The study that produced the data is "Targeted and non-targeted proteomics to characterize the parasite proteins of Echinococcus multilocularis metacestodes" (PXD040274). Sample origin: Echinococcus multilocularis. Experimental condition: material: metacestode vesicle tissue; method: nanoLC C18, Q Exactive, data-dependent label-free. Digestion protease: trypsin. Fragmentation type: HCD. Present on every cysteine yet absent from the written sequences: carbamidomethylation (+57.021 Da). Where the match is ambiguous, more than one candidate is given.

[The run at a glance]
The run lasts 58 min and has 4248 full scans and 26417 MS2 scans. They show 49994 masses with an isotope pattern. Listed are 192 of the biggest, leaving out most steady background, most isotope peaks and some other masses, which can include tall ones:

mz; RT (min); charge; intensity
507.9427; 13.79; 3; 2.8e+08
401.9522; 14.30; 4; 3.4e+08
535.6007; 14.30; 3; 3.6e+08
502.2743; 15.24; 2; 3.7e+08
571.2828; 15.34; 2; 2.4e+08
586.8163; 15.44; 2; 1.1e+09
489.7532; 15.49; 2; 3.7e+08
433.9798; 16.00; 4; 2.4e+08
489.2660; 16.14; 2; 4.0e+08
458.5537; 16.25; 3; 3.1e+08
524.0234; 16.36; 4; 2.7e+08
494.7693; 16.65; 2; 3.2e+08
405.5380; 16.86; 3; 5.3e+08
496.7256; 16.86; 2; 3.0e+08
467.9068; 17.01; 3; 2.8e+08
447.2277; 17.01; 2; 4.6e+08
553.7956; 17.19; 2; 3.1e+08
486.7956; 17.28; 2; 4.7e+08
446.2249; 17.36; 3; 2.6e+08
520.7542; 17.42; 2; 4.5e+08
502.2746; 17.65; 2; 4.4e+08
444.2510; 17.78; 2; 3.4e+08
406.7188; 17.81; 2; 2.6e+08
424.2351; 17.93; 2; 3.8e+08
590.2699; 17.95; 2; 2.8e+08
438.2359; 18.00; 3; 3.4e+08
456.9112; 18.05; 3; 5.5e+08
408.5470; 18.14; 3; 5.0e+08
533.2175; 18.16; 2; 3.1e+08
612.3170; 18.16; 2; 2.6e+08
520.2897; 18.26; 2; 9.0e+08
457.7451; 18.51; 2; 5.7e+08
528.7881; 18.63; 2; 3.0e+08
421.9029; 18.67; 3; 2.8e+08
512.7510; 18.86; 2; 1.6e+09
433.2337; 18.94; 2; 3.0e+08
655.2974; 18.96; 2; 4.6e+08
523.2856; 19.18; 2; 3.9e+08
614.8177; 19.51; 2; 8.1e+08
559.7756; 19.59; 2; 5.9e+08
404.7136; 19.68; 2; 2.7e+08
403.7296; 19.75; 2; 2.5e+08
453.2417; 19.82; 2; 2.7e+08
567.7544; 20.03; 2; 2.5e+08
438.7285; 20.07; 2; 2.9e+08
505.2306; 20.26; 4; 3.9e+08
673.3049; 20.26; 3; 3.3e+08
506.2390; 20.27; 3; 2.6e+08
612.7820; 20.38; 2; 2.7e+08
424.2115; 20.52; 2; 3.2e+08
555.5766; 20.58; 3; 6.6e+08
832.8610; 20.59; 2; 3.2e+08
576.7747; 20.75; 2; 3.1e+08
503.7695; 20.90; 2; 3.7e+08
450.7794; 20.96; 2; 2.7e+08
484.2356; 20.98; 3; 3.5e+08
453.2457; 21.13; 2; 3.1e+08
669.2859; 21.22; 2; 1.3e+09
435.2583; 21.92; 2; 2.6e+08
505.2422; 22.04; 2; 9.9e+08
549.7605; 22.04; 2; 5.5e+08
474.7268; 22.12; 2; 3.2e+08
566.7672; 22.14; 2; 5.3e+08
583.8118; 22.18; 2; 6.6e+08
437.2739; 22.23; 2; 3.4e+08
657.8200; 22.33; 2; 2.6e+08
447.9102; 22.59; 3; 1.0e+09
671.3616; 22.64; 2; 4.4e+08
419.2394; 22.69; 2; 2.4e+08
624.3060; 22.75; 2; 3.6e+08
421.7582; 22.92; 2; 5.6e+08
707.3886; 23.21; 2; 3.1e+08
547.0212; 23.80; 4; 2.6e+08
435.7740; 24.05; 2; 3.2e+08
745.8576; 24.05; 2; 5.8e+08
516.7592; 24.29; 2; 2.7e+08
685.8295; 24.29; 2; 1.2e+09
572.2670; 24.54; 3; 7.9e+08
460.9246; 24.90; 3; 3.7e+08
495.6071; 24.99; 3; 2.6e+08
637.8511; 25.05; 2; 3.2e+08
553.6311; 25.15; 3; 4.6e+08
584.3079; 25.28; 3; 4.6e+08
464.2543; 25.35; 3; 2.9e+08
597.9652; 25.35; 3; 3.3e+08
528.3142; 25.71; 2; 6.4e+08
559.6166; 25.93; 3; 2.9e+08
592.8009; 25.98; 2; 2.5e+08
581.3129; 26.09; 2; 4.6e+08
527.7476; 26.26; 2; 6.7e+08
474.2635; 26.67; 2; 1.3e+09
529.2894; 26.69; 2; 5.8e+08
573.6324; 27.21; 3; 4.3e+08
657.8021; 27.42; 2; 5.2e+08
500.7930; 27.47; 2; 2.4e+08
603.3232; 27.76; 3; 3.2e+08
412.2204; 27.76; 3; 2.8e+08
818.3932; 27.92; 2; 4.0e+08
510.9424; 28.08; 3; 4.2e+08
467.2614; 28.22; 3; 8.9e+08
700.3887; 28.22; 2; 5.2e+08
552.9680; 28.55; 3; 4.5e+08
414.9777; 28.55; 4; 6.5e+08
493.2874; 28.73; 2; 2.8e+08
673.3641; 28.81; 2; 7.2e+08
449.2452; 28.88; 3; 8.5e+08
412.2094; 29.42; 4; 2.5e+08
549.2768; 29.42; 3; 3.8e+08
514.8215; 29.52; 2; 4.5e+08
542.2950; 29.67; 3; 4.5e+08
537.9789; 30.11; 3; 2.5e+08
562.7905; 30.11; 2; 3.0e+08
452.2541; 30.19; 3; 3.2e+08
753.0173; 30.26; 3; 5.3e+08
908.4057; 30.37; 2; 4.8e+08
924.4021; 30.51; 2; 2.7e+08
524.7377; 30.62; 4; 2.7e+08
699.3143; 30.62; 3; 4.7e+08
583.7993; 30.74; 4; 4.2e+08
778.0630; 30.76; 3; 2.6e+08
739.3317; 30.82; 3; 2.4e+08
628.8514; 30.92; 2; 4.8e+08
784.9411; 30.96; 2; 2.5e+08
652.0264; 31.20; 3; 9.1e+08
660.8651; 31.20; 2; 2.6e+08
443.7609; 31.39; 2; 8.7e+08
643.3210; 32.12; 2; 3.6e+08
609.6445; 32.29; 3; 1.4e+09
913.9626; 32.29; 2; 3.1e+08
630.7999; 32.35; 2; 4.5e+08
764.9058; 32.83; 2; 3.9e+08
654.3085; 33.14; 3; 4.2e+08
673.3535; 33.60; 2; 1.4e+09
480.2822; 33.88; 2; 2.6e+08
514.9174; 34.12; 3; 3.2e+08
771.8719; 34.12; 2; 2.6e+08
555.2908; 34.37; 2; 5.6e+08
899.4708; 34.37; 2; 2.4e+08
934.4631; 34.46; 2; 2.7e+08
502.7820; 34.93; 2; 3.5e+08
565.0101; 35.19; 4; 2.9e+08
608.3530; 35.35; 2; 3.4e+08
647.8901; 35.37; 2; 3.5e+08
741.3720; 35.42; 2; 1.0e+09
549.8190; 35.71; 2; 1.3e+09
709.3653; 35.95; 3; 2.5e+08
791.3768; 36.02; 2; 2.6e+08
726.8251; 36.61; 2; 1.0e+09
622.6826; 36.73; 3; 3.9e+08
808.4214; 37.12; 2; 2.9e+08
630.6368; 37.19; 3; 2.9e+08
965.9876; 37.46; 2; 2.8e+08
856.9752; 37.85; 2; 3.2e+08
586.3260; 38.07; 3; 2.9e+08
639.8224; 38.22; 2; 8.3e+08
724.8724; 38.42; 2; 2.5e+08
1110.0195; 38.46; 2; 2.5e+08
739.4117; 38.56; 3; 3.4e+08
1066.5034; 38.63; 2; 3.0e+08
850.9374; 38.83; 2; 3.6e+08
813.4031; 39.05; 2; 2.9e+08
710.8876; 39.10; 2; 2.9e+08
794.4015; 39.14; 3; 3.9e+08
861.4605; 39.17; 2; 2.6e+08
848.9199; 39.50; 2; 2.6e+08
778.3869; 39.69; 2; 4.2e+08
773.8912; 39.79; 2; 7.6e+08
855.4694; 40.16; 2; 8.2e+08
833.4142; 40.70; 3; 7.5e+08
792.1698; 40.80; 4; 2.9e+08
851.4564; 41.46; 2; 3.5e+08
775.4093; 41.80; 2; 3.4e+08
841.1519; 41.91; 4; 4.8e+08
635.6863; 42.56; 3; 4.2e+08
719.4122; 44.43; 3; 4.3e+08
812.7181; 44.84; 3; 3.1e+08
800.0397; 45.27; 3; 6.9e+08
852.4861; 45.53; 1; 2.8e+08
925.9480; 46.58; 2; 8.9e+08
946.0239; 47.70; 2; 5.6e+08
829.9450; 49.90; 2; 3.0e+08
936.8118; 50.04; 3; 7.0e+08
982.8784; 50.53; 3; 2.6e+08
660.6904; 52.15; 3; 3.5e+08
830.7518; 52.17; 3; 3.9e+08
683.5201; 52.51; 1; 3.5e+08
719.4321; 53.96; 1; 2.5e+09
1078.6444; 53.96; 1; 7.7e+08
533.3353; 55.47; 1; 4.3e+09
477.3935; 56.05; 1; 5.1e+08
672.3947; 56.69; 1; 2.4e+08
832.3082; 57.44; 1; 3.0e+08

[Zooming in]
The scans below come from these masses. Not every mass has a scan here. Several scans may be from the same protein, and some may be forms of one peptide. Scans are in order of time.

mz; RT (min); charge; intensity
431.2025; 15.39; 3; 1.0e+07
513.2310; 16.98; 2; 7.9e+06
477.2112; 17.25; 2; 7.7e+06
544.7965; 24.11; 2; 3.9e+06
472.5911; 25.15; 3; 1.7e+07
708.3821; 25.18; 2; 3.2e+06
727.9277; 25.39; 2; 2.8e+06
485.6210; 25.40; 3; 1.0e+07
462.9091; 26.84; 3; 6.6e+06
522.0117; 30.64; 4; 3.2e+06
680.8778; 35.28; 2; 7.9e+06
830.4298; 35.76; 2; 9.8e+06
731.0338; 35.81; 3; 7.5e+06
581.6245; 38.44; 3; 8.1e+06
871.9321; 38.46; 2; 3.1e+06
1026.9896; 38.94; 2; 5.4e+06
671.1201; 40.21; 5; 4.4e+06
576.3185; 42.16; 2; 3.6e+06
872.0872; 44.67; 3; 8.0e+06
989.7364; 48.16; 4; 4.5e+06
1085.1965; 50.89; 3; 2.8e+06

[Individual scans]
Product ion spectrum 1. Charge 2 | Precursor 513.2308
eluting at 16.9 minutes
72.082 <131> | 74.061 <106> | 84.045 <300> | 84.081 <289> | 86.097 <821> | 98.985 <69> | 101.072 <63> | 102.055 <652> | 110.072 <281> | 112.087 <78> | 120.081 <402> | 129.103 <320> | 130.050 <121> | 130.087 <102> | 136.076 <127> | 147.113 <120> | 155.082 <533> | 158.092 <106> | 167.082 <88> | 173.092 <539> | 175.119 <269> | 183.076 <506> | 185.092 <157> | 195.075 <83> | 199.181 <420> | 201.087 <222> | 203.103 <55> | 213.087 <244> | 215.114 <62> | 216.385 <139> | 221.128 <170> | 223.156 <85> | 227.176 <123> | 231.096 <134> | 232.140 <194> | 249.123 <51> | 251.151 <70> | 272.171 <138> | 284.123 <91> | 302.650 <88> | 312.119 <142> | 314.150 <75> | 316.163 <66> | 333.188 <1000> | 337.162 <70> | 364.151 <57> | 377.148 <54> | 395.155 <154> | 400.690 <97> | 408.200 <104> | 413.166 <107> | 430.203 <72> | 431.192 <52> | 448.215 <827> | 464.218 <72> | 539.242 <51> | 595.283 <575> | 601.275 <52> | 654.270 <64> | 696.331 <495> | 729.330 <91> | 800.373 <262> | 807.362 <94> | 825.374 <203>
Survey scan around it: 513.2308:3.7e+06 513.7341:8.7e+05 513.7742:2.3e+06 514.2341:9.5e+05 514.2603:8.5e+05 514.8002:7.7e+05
Putative IDs:
* EAETFDTGR 99%
From: Transglutaminase (EmuJ_000765200, A0A068Y6E9)
Fragment ions: 74.061 is T immonium; 84.045 is E-H2O immonium; 102.055 is a1; 112.087 is R-NH3 immonium; 120.081 is F immonium; 158.092 is y1-NH3; 173.092 is a2; 175.119 is y1; 183.076 is b2-H2O; 201.087 is b2; 203.103 is internal ET-CO; 213.087 is internal ET-H2O; 215.114 is y2-NH3; 221.128 is internal TF-CO; 231.096 is internal ET; 232.140 is y2; 249.123 is internal TF; 312.119 is b3-H2O; 316.163 is y3-NH3; 333.188 is y3; 364.151 is internal TFD; 413.166 is b4-H2O; 430.203 is y4-H2O; 431.192 is y4-NH3; 448.215 is y4; 595.283 is y5; 696.331 is y6; 807.362 is y7-H2O; 825.374 is y7
Another precursor seems to contribute: LLAGAHAMDK, charge 2, m/z 513.77; its peaks: 147.113 is y1; 227.176 is b2; 464.218 is y4; 601.275 is y5; 729.330 is y7; 800.373 is y8

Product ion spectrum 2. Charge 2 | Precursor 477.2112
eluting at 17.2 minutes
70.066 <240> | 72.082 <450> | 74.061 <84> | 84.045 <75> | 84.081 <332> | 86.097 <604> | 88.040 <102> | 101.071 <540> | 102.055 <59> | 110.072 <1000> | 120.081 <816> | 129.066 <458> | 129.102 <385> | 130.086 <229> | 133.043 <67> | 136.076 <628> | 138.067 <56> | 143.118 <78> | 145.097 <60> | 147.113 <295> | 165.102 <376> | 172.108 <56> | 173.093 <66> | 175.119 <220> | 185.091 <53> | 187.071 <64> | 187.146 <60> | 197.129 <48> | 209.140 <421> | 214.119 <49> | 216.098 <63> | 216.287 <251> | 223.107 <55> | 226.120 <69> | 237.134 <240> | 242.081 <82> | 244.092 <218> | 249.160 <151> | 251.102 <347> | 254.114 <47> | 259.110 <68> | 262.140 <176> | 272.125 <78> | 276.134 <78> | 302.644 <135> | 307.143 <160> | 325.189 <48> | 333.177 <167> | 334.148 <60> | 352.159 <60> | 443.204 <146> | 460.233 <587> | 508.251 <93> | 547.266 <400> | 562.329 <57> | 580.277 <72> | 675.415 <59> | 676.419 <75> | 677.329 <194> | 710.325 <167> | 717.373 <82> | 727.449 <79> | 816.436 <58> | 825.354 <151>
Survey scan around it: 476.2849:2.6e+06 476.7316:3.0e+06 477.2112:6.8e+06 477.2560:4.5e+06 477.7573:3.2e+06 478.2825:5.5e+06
Putative IDs:
* GADYSPGMR 99%
From: Transglutaminase (EmuJ_000765200, A0A068Y6E9)
Fragment ions: 70.066 is P immonium; 88.040 is D immonium; 101.071 is a2; 129.066 is b2; 136.076 is Y immonium; 175.119 is y1; 216.098 is a3; 244.092 is b3; 443.204 is y4-NH3; 460.233 is y4; 547.266 is y5; 710.325 is y6; 825.354 is y7
Another precursor seems to contribute: HVDVGIADK, charge 2, m/z 477.26; its peaks: 147.113 is y1; 237.134 is b2; 262.140 is y2; 333.177 is y3; 352.159 is b3; 508.251 is b5; 717.373 is y7

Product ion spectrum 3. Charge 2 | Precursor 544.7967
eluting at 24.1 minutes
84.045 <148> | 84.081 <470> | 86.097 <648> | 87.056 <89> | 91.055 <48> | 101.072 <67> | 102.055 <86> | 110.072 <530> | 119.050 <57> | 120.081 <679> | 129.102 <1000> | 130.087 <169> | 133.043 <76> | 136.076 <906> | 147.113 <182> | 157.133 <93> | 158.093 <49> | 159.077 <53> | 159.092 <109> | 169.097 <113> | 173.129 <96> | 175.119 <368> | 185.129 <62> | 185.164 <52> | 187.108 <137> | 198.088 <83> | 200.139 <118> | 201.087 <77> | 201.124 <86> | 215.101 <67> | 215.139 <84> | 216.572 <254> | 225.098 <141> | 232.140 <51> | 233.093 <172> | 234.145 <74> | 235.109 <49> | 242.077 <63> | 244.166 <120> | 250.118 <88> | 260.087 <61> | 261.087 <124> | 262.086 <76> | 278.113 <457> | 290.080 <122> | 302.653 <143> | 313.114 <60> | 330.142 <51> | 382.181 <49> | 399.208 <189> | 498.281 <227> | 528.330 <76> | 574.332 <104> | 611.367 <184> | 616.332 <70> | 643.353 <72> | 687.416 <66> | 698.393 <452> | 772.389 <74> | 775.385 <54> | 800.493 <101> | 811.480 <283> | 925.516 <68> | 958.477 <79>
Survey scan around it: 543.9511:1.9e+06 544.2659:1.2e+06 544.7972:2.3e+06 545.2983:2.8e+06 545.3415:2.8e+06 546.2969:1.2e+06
Putative IDs:
* YNLSLVSHR 99%
From: Transglutaminase (EmuJ_000765200, A0A068Y6E9)
Fragment ions: 86.097 is L/I immonium; 87.056 is N immonium; 110.072 is H immonium; 136.076 is Y immonium; 158.093 is y1-NH3; 169.097 is internal VS-H2O; 173.129 is internal LS-CO; 175.119 is y1; 187.108 is internal VS; 201.124 is internal LS; 225.098 is internal SH; 250.118 is a2; 261.087 is b2-NH3; 278.113 is b2; 382.181 is y3-NH3; 399.208 is y3; 498.281 is y4; 611.367 is y5; 698.393 is y6; 811.480 is y7; 925.516 is y8

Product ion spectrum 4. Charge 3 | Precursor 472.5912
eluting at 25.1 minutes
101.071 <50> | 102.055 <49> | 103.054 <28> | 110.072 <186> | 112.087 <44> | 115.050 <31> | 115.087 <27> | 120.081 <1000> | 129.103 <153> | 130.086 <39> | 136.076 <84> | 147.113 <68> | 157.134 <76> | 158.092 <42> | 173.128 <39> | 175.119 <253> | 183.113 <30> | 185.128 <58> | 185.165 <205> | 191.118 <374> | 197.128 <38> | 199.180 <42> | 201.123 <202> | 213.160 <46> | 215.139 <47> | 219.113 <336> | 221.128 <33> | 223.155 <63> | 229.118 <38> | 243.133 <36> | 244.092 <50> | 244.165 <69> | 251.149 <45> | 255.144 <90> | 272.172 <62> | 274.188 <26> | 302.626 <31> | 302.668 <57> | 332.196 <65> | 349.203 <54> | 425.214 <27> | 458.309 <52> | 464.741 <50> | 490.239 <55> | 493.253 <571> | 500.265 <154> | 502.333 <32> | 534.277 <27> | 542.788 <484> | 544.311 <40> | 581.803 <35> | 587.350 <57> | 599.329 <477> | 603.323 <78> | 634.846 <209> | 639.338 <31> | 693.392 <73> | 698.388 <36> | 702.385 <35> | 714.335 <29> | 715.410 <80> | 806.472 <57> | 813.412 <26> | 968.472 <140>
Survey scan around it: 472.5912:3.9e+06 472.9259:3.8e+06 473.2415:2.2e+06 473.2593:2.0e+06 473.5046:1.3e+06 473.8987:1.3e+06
Putative IDs:
* FALVGGSQRPMPR 99%
From: Transglutaminase (EmuJ_000765200, A0A068Y6E9)
Fragment ions: 101.071 is Q immonium; 112.087 is R-NH3 immonium; 115.050 is internal GG; 120.081 is F immonium; 157.134 is internal AL-CO; 158.092 is y1-NH3; 175.119 is y1; 185.128 is internal AL; 185.165 is internal LV-CO; 191.118 is a2; 213.160 is internal LV; 219.113 is b2; 255.144 is y2-NH3; 272.172 is y2; 332.196 is b3; 464.741 is y8 2+; 493.253 is y9 2+; 500.265 is y4; 534.277 is y10-NH3 2+; 542.788 is y10 2+; 599.329 is y11 2+; 634.846 is y12 2+; 639.338 is y5-NH3; 968.472 is y9-NH3

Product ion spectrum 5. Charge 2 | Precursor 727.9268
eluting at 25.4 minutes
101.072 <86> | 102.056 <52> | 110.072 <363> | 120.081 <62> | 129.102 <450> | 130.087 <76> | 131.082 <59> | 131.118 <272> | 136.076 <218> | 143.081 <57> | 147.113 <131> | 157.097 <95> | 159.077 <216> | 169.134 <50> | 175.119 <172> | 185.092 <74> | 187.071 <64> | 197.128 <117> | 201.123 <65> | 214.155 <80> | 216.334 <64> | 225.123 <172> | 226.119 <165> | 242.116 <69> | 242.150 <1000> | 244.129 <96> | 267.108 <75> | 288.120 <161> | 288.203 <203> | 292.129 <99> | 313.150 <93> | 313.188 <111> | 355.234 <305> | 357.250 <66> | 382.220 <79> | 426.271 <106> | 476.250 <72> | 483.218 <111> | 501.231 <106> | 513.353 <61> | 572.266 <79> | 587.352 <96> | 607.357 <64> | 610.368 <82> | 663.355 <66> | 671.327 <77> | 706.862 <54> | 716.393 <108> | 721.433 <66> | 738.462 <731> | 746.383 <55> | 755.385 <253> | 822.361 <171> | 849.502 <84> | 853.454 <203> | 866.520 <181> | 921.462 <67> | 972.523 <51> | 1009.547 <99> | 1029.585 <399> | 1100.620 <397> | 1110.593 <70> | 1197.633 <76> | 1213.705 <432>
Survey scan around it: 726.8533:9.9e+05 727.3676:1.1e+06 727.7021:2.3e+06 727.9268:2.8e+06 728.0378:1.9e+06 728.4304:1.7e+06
Putative IDs:
* IQLAYQPQRPLK 99%
From: Transglutaminase (EmuJ_000765200, A0A068Y6E9)
Fragment ions: 101.072 is Q immonium; 129.102 is y1-H2O; 130.087 is y1-NH3; 136.076 is Y immonium; 147.113 is y1; 214.155 is a2; 225.123 is b2-NH3; 226.119 is internal QP; 242.150 is b2; 292.129 is internal YQ; 313.188 is internal QLA; 355.234 is b3; 357.250 is y3; 382.220 is internal PQR; 426.271 is b4; 476.250 is internal QLAY; 513.353 is y4; 607.357 is y10 2+; 721.433 is y6-NH3; 738.462 is y6; 866.520 is y7; 1029.585 is y8; 1100.620 is y9; 1213.705 is y10

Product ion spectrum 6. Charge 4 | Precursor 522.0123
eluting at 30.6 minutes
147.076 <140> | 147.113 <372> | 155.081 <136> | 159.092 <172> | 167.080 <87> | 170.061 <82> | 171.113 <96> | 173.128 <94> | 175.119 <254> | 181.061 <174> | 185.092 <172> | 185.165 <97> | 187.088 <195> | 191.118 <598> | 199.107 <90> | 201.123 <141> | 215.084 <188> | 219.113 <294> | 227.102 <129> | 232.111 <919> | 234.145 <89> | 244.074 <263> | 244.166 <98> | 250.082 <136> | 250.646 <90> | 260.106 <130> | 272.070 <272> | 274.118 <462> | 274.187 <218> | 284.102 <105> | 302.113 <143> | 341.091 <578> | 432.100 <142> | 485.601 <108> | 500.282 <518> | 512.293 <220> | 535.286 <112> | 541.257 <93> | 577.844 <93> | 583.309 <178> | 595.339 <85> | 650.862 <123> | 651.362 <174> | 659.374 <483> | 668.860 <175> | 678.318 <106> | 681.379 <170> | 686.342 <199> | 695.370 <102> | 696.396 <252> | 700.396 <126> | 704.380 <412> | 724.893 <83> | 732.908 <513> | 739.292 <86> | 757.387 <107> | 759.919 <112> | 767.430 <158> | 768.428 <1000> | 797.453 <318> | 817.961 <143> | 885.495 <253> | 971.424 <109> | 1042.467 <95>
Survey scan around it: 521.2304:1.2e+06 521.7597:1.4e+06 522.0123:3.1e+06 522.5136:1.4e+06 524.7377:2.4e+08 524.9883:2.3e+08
Putative IDs:
* ECCVAFYIRPPRPGAYK via the M+1 peak 99%
From: Transglutaminase (EmuJ_000765200, A0A068Y6E9)
Fragment ions: 147.076 is y2-NH3 2+; 147.113 is y1; 272.070 is b2-H2O; 432.100 is b3-H2O; 535.286 is y5; 577.844 is y10 2+; 650.862 is y11-NH3 2+; 651.362 is y11-NH3 2+ iso1; 659.374 is y11 2+; 732.908 is y12 2+; 759.919 is y13-NH3 2+; 768.428 is y13 2+; 817.961 is y14 2+; 885.495 is y8

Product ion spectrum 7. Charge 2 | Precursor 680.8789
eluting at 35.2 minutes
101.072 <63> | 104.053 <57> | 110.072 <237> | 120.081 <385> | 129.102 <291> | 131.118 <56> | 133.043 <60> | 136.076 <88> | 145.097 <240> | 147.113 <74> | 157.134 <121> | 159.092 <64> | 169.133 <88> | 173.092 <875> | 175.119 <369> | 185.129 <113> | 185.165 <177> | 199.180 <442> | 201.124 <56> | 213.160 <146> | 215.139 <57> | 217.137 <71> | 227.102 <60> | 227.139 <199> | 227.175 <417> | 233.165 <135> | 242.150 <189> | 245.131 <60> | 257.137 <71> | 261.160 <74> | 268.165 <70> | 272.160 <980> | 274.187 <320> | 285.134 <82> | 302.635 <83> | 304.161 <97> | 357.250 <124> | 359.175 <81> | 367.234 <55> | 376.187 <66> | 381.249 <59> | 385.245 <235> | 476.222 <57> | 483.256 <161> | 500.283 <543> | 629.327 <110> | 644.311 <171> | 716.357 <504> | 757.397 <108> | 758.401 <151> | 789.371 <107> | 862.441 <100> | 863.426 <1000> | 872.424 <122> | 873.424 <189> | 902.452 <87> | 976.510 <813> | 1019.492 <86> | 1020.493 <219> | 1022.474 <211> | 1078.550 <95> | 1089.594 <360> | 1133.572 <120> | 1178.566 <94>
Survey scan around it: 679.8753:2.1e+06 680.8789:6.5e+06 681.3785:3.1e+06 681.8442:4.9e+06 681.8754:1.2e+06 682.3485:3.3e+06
Putative IDs:
* TAVILFSEPEVR 99%
From: Transglutaminase (EmuJ_000765200, A0A068Y6E9)
Fragment ions: 120.081 is F immonium; 145.097 is a2; 173.092 is b2; 175.119 is y1; 185.165 is internal VI-CO; 199.180 is internal IL-CO; 213.160 is internal VI; 227.102 is internal EP; 227.175 is internal IL; 233.165 is internal LF-CO; 261.160 is internal LF; 272.160 is b3; 274.187 is y2; 357.250 is a4; 367.234 is b4-H2O; 385.245 is b4; 483.256 is y4-NH3; 500.283 is y4; 629.327 is y5; 716.357 is y6; 863.426 is y7; 976.510 is y8; 1089.594 is y9
Another precursor seems to contribute: ALGVCSSLVWDR, charge 2, m/z 681.84; its peaks: 185.129 is b2; 242.150 is b3; 476.222 is y3; 862.441 is y7; 1022.474 is y8; 1178.566 is y10

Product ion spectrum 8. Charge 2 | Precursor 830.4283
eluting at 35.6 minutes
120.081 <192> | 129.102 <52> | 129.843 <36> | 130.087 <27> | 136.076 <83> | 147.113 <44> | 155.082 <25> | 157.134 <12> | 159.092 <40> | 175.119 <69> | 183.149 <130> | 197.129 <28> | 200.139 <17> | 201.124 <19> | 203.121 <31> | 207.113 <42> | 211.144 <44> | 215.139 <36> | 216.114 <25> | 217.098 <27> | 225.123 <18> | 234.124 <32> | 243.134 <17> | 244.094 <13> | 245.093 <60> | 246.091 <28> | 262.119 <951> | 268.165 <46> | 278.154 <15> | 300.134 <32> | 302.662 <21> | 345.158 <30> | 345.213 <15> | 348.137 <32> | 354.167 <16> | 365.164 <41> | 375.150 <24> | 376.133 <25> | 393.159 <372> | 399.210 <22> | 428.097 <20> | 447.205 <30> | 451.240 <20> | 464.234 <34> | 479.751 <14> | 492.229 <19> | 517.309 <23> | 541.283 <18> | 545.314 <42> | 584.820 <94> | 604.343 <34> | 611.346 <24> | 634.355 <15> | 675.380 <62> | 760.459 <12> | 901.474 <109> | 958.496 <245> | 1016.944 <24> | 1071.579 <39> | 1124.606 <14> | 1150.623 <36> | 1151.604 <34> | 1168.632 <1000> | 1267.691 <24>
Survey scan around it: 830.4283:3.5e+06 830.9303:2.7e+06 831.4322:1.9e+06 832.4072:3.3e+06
Putative IDs:
* FNMVPIGPEASGATIR 99%
From: Transglutaminase (EmuJ_000765200, A0A068Y6E9)
Fragment ions: 120.081 is F immonium; 155.082 is internal GP; 175.119 is y1; 183.149 is internal PI-CO; 197.129 is internal VP; 211.144 is internal PI; 215.139 is internal TI; 234.124 is a2; 245.093 is b2-NH3; 246.091 is internal NM; 262.119 is b2; 268.165 is internal PIG; 345.158 is internal NMV; 365.164 is a3; 375.150 is b3-H2O; 376.133 is b3-NH3; 393.159 is b3; 451.240 is y9 2+; 464.234 is a4; 479.751 is y10 2+; 492.229 is b4; 517.309 is y5; 584.820 is y12 2+; 604.343 is y6; 634.355 is y13 2+; 675.380 is y7; 901.474 is y9; 958.496 is y10; 1071.579 is y11; 1150.623 is y12-H2O; 1151.604 is y12-NH3; 1168.632 is y12; 1267.691 is y13

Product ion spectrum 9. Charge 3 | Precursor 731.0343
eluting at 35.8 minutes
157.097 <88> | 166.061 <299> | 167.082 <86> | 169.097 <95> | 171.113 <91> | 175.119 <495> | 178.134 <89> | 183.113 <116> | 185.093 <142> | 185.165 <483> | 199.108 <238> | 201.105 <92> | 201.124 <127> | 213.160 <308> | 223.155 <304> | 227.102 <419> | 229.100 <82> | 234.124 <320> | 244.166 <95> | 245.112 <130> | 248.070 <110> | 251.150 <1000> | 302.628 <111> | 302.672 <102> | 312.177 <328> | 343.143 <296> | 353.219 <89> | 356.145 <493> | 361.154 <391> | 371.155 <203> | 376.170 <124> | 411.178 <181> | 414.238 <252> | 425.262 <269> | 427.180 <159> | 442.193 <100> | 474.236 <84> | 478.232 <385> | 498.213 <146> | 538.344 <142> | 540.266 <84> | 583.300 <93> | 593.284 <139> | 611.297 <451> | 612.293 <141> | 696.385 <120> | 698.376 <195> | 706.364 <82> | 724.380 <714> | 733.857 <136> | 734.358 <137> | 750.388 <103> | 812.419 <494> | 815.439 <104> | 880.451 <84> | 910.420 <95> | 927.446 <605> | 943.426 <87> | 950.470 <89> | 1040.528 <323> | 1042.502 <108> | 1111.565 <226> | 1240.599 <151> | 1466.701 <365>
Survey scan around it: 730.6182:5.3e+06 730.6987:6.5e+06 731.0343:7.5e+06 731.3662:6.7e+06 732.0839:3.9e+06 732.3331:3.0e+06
Putative IDs:
* LHCSLLPEEALDNCILHR via the M+1 peak 99%
From: Transglutaminase (EmuJ_000765200, A0A068Y6E9)
Fragment ions: 175.119 is y1; 183.113 is internal SL-H2O; 199.108 is internal PE-CO; 201.124 is internal SL; 223.155 is a2; 227.102 is internal PE; 248.070 is internal CS; 251.150 is b2; 312.177 is y2; 343.143 is internal CSL-H2O; 356.145 is internal PEE; 361.154 is internal CSL; 411.178 is b3; 425.262 is y3; 427.180 is internal PEEA; 474.236 is internal CSLL; 498.213 is b4; 538.344 is y4; 540.266 is b9 2+; 583.300 is a5; 593.284 is b5-H2O; 611.297 is b5; 612.293 is y10-NH3 2+; 696.385 is a6; 698.376 is y5; 706.364 is b6-H2O; 724.380 is b6; 733.857 is y12 2+; 734.358 is y12 2+ iso1; 812.419 is y6; 910.420 is y7-NH3; 927.446 is y7; 950.470 is b8; 1040.528 is y8; 1111.565 is y9; 1240.599 is y10; 1466.701 is y12

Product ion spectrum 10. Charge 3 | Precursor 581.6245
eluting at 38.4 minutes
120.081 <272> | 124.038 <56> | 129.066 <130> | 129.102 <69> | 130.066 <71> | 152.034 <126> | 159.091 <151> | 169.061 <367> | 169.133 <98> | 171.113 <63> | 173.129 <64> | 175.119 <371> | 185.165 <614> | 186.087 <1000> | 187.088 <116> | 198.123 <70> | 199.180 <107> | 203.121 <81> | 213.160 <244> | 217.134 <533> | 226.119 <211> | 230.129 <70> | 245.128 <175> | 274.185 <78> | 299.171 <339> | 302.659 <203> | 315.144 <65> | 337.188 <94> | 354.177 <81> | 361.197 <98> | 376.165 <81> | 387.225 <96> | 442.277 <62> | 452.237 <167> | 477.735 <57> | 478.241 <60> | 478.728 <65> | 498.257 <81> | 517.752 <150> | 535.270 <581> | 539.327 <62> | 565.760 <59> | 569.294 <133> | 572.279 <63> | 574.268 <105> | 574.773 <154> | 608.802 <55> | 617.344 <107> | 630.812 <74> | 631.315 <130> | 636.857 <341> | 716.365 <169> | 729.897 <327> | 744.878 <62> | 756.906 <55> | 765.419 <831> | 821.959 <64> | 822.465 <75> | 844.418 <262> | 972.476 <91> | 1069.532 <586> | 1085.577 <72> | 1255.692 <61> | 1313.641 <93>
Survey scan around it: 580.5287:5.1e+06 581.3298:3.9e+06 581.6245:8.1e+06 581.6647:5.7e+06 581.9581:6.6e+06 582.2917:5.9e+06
Putative IDs:
* GQLMPFPQQFAHWR 99%
From: Transglutaminase (EmuJ_000765200, A0A068Y6E9)
Fragment ions: 120.081 is F immonium; 159.091 is W immonium; 169.061 is b2-NH3; 175.119 is y1; 186.087 is b2; 198.123 is internal PQ-CO; 217.134 is internal PF-CO; 226.119 is internal PQ; 245.128 is internal PF; 299.171 is b3; 354.177 is internal PQQ; 361.197 is y2; 498.257 is y3; 535.270 is y8 2+; 569.294 is y4; 572.279 is internal PQQFA; 608.802 is y9 2+; 716.365 is y5; 844.418 is y6; 972.476 is y7; 1069.532 is y8; 1313.641 is y10

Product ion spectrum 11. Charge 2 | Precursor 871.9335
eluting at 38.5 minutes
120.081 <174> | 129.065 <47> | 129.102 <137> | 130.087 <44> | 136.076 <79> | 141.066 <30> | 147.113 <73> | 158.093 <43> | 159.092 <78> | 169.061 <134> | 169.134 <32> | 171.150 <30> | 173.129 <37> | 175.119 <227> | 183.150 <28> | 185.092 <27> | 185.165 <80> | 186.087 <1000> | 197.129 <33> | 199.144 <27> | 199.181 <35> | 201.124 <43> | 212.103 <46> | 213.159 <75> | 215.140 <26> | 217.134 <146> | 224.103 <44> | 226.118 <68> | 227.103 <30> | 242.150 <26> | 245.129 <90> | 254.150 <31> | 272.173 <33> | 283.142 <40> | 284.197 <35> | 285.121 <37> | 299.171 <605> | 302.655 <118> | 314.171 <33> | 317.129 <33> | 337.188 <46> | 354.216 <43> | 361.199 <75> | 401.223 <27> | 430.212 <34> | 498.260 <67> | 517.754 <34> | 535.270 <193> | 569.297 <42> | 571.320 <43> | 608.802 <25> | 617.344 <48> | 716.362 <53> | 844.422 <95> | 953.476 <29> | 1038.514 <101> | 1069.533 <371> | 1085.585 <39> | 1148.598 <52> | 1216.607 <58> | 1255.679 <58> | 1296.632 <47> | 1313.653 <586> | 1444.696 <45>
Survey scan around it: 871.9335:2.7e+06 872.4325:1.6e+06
The same neutral mass as scan 10, at another charge and at about the same time. Recurring here: scan 10's y3, y4, y5, y6, y8, y8 2+, y9 2+ and y10.
Putative IDs:
* GQLMPFPQQFAHWR 99%
From: Transglutaminase (EmuJ_000765200, A0A068Y6E9)
Fragment ions: 120.081 is F immonium; 158.093 is a2; 159.092 is W immonium; 169.061 is b2-NH3; 175.119 is y1; 186.087 is b2; 217.134 is internal PF-CO; 226.118 is internal PQ; 242.150 is internal QL; 245.129 is internal PF; 299.171 is b3; 361.199 is y2; 430.212 is b4; 498.260 is y3; 535.270 is y8 2+; 569.297 is y4; 608.802 is y9 2+; 716.362 is y5; 844.422 is y6; 1069.533 is y8; 1216.607 is y9; 1296.632 is y10-NH3; 1313.653 is y10; 1444.696 is y11

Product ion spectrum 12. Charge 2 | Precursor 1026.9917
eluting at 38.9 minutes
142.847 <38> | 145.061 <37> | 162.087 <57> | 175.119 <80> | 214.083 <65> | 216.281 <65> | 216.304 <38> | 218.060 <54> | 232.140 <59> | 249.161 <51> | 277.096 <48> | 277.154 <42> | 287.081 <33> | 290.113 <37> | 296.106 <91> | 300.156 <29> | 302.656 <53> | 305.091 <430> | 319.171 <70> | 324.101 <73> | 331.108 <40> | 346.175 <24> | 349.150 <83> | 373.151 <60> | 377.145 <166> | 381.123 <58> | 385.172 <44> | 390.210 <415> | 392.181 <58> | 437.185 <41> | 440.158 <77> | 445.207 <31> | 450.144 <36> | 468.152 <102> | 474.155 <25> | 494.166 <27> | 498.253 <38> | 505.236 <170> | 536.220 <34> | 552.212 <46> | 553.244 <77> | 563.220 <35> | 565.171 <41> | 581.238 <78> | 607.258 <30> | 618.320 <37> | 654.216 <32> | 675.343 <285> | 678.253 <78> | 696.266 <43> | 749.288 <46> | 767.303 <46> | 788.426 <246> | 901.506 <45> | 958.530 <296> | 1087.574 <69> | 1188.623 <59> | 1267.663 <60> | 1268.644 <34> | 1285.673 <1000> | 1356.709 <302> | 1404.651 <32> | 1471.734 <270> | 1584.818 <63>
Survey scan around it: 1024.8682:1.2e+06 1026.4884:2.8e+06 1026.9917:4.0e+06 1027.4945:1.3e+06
Putative IDs:
* SGCYLDAPTEGILGLDASGR via the M+1 peak 99%
From: Transglutaminase (EmuJ_000765200, A0A068Y6E9)
Fragment ions: 145.061 is b2; 175.119 is y1; 218.060 is internal GC; 232.140 is y2; 249.161 is internal YL-CO; 277.096 is a3; 277.154 is internal YL; 287.081 is b3-H2O; 296.106 is internal CY-CO; 300.156 is internal LDA; 305.091 is b3; 319.171 is y3; 324.101 is internal CY; 381.123 is internal GCY; 385.172 is internal DAPT; 390.210 is y4; 392.181 is internal YLD; 437.185 is internal CYL; 440.158 is a4; 450.144 is b4-H2O; 468.152 is b4; 498.253 is internal PTEGI; 505.236 is y5; 552.212 is internal CYLD; 553.244 is a5; 581.238 is b5; 618.320 is y6; 675.343 is y7; 678.253 is b6-H2O; 696.266 is b6; 749.288 is b7-H2O; 767.303 is b7; 788.426 is y8; 901.506 is y9; 958.530 is y10; 1087.574 is y11; 1188.623 is y12; 1267.663 is y13-H2O; 1268.644 is y13-NH3; 1285.673 is y13; 1356.709 is y14; 1471.734 is y15; 1584.818 is y16

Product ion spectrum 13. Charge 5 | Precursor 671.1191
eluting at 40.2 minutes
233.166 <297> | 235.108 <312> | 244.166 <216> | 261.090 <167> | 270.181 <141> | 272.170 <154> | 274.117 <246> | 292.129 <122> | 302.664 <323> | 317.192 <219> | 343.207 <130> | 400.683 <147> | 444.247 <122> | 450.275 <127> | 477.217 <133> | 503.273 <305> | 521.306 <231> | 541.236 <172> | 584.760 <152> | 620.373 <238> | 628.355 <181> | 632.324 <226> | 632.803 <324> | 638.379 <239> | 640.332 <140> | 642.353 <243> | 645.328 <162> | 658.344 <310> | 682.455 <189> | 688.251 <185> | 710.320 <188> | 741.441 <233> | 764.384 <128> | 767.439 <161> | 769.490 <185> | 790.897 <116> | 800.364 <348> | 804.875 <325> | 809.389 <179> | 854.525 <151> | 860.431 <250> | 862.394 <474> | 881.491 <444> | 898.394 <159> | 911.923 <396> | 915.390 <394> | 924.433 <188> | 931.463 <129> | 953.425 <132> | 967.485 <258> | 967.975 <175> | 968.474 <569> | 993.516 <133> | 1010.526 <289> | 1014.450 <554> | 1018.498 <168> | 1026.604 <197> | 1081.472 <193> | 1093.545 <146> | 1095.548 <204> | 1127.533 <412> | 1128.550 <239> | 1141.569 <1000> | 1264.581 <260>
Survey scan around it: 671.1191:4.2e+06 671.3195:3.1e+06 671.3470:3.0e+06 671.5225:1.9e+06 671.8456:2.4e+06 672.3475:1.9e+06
Putative IDs:
* FSGAATGQHSWNAVLVDGTWHLVDCHWAAR via the M+2 peak 45%
* FSGAATGQHSWN[Deamidated]AVLVDGTWHLVDCHWAAR via the M+1 peak 40%
* FSGAATGQ[Deamidated]HSWNAVLVDGTWHLVDCHWAAR via the M+1 peak 5%
From: Transglutaminase (EmuJ_000765200, A0A068Y6E9)
Fragment ions for the first candidate: 235.108 is b2; 274.117 is b3-H2O; 292.129 is b3; 317.192 is y3; 400.683 is y6 2+; 503.273 is y4; 632.803 is y10 2+; 640.332 is y5; 800.364 is y6; 804.875 is y13 2+; 862.394 is y14 2+; 911.923 is y15 2+; 915.390 is y7; 968.474 is y16 2+; 1014.450 is y8; 1127.533 is y9; 1264.581 is y10

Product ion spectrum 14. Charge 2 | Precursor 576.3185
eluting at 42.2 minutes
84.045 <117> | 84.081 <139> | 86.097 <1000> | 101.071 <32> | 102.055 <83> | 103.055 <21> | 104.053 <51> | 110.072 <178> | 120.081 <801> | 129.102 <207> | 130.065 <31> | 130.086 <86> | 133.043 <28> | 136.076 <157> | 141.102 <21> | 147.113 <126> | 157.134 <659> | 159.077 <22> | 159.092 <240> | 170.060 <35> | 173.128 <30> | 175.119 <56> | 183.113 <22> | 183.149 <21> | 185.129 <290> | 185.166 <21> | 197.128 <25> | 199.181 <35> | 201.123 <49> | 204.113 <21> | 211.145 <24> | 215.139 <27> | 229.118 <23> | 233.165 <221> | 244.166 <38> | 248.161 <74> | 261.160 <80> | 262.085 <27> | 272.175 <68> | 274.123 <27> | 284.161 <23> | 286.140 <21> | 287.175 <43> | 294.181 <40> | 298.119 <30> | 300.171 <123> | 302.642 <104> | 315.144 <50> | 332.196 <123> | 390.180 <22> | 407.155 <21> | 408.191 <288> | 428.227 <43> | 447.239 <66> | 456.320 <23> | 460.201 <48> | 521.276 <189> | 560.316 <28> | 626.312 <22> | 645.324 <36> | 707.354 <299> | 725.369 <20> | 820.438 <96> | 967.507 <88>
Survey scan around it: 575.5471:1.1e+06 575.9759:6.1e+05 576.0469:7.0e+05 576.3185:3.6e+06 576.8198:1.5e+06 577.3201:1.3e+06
Putative IDs:
* AIFLWLCTK 99%
From: Transglutaminase (EmuJ_000765200, A0A068Y6E9)
Fragment ions: 84.081 is K-NH3 immonium; 86.097 is L/I immonium; 120.081 is F immonium; 129.102 is y1-H2O; 130.086 is y1-NH3; 133.043 is C(cam) immonium; 147.113 is y1; 157.134 is a2; 159.092 is W immonium; 185.129 is b2; 233.165 is internal IF-CO; 248.161 is y2; 261.160 is internal IF; 262.085 is internal CT; 272.175 is internal LW-CO; 274.123 is internal LC; 300.171 is internal LW; 332.196 is b3; 390.180 is y3-H2O; 408.191 is y3; 447.239 is internal FLW; 460.201 is internal WLC; 521.276 is y4; 707.354 is y5; 820.438 is y6; 967.507 is y7

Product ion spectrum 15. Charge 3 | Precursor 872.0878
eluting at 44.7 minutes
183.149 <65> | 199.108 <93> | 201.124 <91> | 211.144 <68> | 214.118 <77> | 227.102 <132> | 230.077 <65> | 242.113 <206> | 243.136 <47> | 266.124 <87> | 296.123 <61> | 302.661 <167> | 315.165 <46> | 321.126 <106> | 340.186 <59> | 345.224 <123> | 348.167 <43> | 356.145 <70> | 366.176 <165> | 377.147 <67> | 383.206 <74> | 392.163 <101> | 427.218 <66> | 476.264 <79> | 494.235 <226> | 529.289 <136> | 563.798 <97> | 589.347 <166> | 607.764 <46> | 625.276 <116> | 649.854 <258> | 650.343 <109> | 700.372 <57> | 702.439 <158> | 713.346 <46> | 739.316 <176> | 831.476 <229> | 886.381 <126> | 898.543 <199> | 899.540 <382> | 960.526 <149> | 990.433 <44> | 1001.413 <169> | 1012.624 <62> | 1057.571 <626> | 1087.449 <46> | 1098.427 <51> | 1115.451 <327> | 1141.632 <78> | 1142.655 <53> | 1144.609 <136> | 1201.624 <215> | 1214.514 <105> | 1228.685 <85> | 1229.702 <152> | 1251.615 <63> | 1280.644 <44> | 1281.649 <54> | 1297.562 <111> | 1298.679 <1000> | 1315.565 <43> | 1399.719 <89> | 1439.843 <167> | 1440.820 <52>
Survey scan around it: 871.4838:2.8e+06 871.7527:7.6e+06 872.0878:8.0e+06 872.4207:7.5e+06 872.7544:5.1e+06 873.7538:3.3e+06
Putative IDs:
* DLHQMNFDNVTPGSPEEILMGIR via the M+1 peak 99%
From: Transglutaminase (EmuJ_000765200, A0A068Y6E9)
Fragment ions: 199.108 is internal TP; 201.124 is a2; 214.118 is internal NV; 227.102 is internal PE; 230.077 is internal DN; 242.113 is internal PGS; 266.124 is internal HQ; 315.165 is internal NVT; 345.224 is y3; 348.167 is b3-H2O; 356.145 is internal PEE; 366.176 is b3; 377.147 is internal NFD; 476.264 is y4; 494.235 is b4; 529.289 is y9 2+; 563.798 is y10-H2O 2+; 589.347 is y5; 607.764 is b10 2+; 625.276 is b5; 700.372 is y13 2+; 702.439 is y6; 739.316 is b6; 831.476 is y7; 886.381 is b7; 960.526 is y8; 1001.413 is b8; 1057.571 is y9; 1098.427 is b9-NH3; 1115.451 is b9; 1144.609 is y10; 1201.624 is y11; 1214.514 is b10; 1281.649 is y12-NH3; 1297.562 is b11-H2O; 1298.679 is y12; 1315.565 is b11; 1399.719 is y13

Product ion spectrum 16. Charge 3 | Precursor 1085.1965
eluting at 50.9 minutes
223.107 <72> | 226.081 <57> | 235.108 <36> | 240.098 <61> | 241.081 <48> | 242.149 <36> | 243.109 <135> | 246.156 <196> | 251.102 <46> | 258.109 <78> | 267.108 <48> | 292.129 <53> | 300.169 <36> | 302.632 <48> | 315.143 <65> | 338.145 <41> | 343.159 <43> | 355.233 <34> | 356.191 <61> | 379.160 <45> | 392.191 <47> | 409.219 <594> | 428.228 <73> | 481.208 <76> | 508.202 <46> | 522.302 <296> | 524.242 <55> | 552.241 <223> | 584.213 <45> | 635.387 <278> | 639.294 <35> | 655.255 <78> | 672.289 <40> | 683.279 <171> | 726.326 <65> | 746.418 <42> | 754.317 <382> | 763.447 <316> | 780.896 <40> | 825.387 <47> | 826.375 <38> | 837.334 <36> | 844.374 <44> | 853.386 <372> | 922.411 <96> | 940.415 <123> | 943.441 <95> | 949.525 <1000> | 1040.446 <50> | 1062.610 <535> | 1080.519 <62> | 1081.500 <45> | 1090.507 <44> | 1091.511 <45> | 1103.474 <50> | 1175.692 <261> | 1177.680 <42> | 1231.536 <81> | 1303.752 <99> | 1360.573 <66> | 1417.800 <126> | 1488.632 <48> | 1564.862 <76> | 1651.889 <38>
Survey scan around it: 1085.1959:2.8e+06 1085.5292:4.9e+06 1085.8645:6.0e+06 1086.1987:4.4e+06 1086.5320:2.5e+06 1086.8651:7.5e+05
Putative IDs:
* VDEHAMAVSYQEQNSFNQLIWQLIYAR 99%
From: Transglutaminase (EmuJ_000765200, A0A068Y6E9)
Fragment ions: 223.107 is internal SY-CO; 235.108 is internal SF; 240.098 is internal QE-H2O; 242.149 is internal QL; 243.109 is internal QN; 246.156 is y2; 251.102 is internal SY; 258.109 is internal QE; 267.108 is internal EH; 292.129 is internal YQ; 300.169 is internal IW; 315.143 is internal WQ; 338.145 is internal EHA; 355.233 is internal QLI; 356.191 is internal NQL; 379.160 is internal SYQ; 392.191 is y3-NH3; 409.219 is y3; 428.228 is internal IWQ; 481.208 is b4; 508.202 is internal SYQE; 522.302 is y4; 524.242 is a5; 552.241 is b5; 635.387 is y5; 672.289 is b12-NH3 2+; 683.279 is b6; 726.326 is a7; 746.418 is y6-NH3; 754.317 is b7; 763.447 is y6; 825.387 is a8; 853.386 is b8; 922.411 is b9-H2O; 940.415 is b9; 949.525 is y7; 1062.610 is y8; 1103.474 is b10; 1175.692 is y9; 1231.536 is b11; 1303.752 is y10; 1360.573 is b12; 1417.800 is y11; 1488.632 is b13; 1564.862 is y12; 1651.889 is y13

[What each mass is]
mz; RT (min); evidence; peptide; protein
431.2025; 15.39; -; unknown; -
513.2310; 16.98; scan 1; EAETFDTGR; Transglutaminase (A0A068Y6E9)
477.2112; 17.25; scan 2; GADYSPGMR; Transglutaminase (A0A068Y6E9)
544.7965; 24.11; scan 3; YNLSLVSHR; Transglutaminase (A0A068Y6E9)
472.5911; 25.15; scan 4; FALVGGSQRPMPR; Transglutaminase (A0A068Y6E9)
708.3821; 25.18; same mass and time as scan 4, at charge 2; FALVGGSQRPMPR; Transglutaminase (A0A068Y6E9)
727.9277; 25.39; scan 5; IQLAYQPQRPLK; Transglutaminase (A0A068Y6E9)
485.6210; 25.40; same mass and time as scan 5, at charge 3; IQLAYQPQRPLK; Transglutaminase (A0A068Y6E9)
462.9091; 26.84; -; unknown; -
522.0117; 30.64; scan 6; ECCVAFYIRPPRPGAYK via the M+1 peak; Transglutaminase (A0A068Y6E9)
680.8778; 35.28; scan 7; TAVILFSEPEVR; Transglutaminase (A0A068Y6E9)
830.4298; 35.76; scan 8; FNMVPIGPEASGATIR; Transglutaminase (A0A068Y6E9)
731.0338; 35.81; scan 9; LHCSLLPEEALDNCILHR via the M+1 peak; Transglutaminase (A0A068Y6E9)
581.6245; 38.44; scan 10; GQLMPFPQQFAHWR; Transglutaminase (A0A068Y6E9)
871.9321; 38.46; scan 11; GQLMPFPQQFAHWR; Transglutaminase (A0A068Y6E9)
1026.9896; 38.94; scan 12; SGCYLDAPTEGILGLDASGR via the M+1 peak; Transglutaminase (A0A068Y6E9)
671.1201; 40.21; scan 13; FSGAATGQHSWNAVLVDGTWHLVDCHWAAR via the M+2 peak (uncertain); Transglutaminase (A0A068Y6E9)
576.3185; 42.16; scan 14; AIFLWLCTK; Transglutaminase (A0A068Y6E9)
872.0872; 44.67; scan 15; DLHQMNFDNVTPGSPEEILMGIR via the M+1 peak; Transglutaminase (A0A068Y6E9)
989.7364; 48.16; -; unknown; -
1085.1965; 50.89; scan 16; VDEHAMAVSYQEQNSFNQLIWQLIYAR; Transglutaminase (A0A068Y6E9)

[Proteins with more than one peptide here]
- Scans 1, 2, 3, 4, 5, 6, 7, 8, 9, 10, 11, 12, 13, 14, 15 and 16: 15 peptides of Transglutaminase (EmuJ_000765200, A0A068Y6E9). These scans cover residues 101-127, 138-169, 199-237, 301-321, 368-384, 403-411, 457-472, 482-494, 499-516, 609-620, 696-709 and 711-730 of its 838 residues.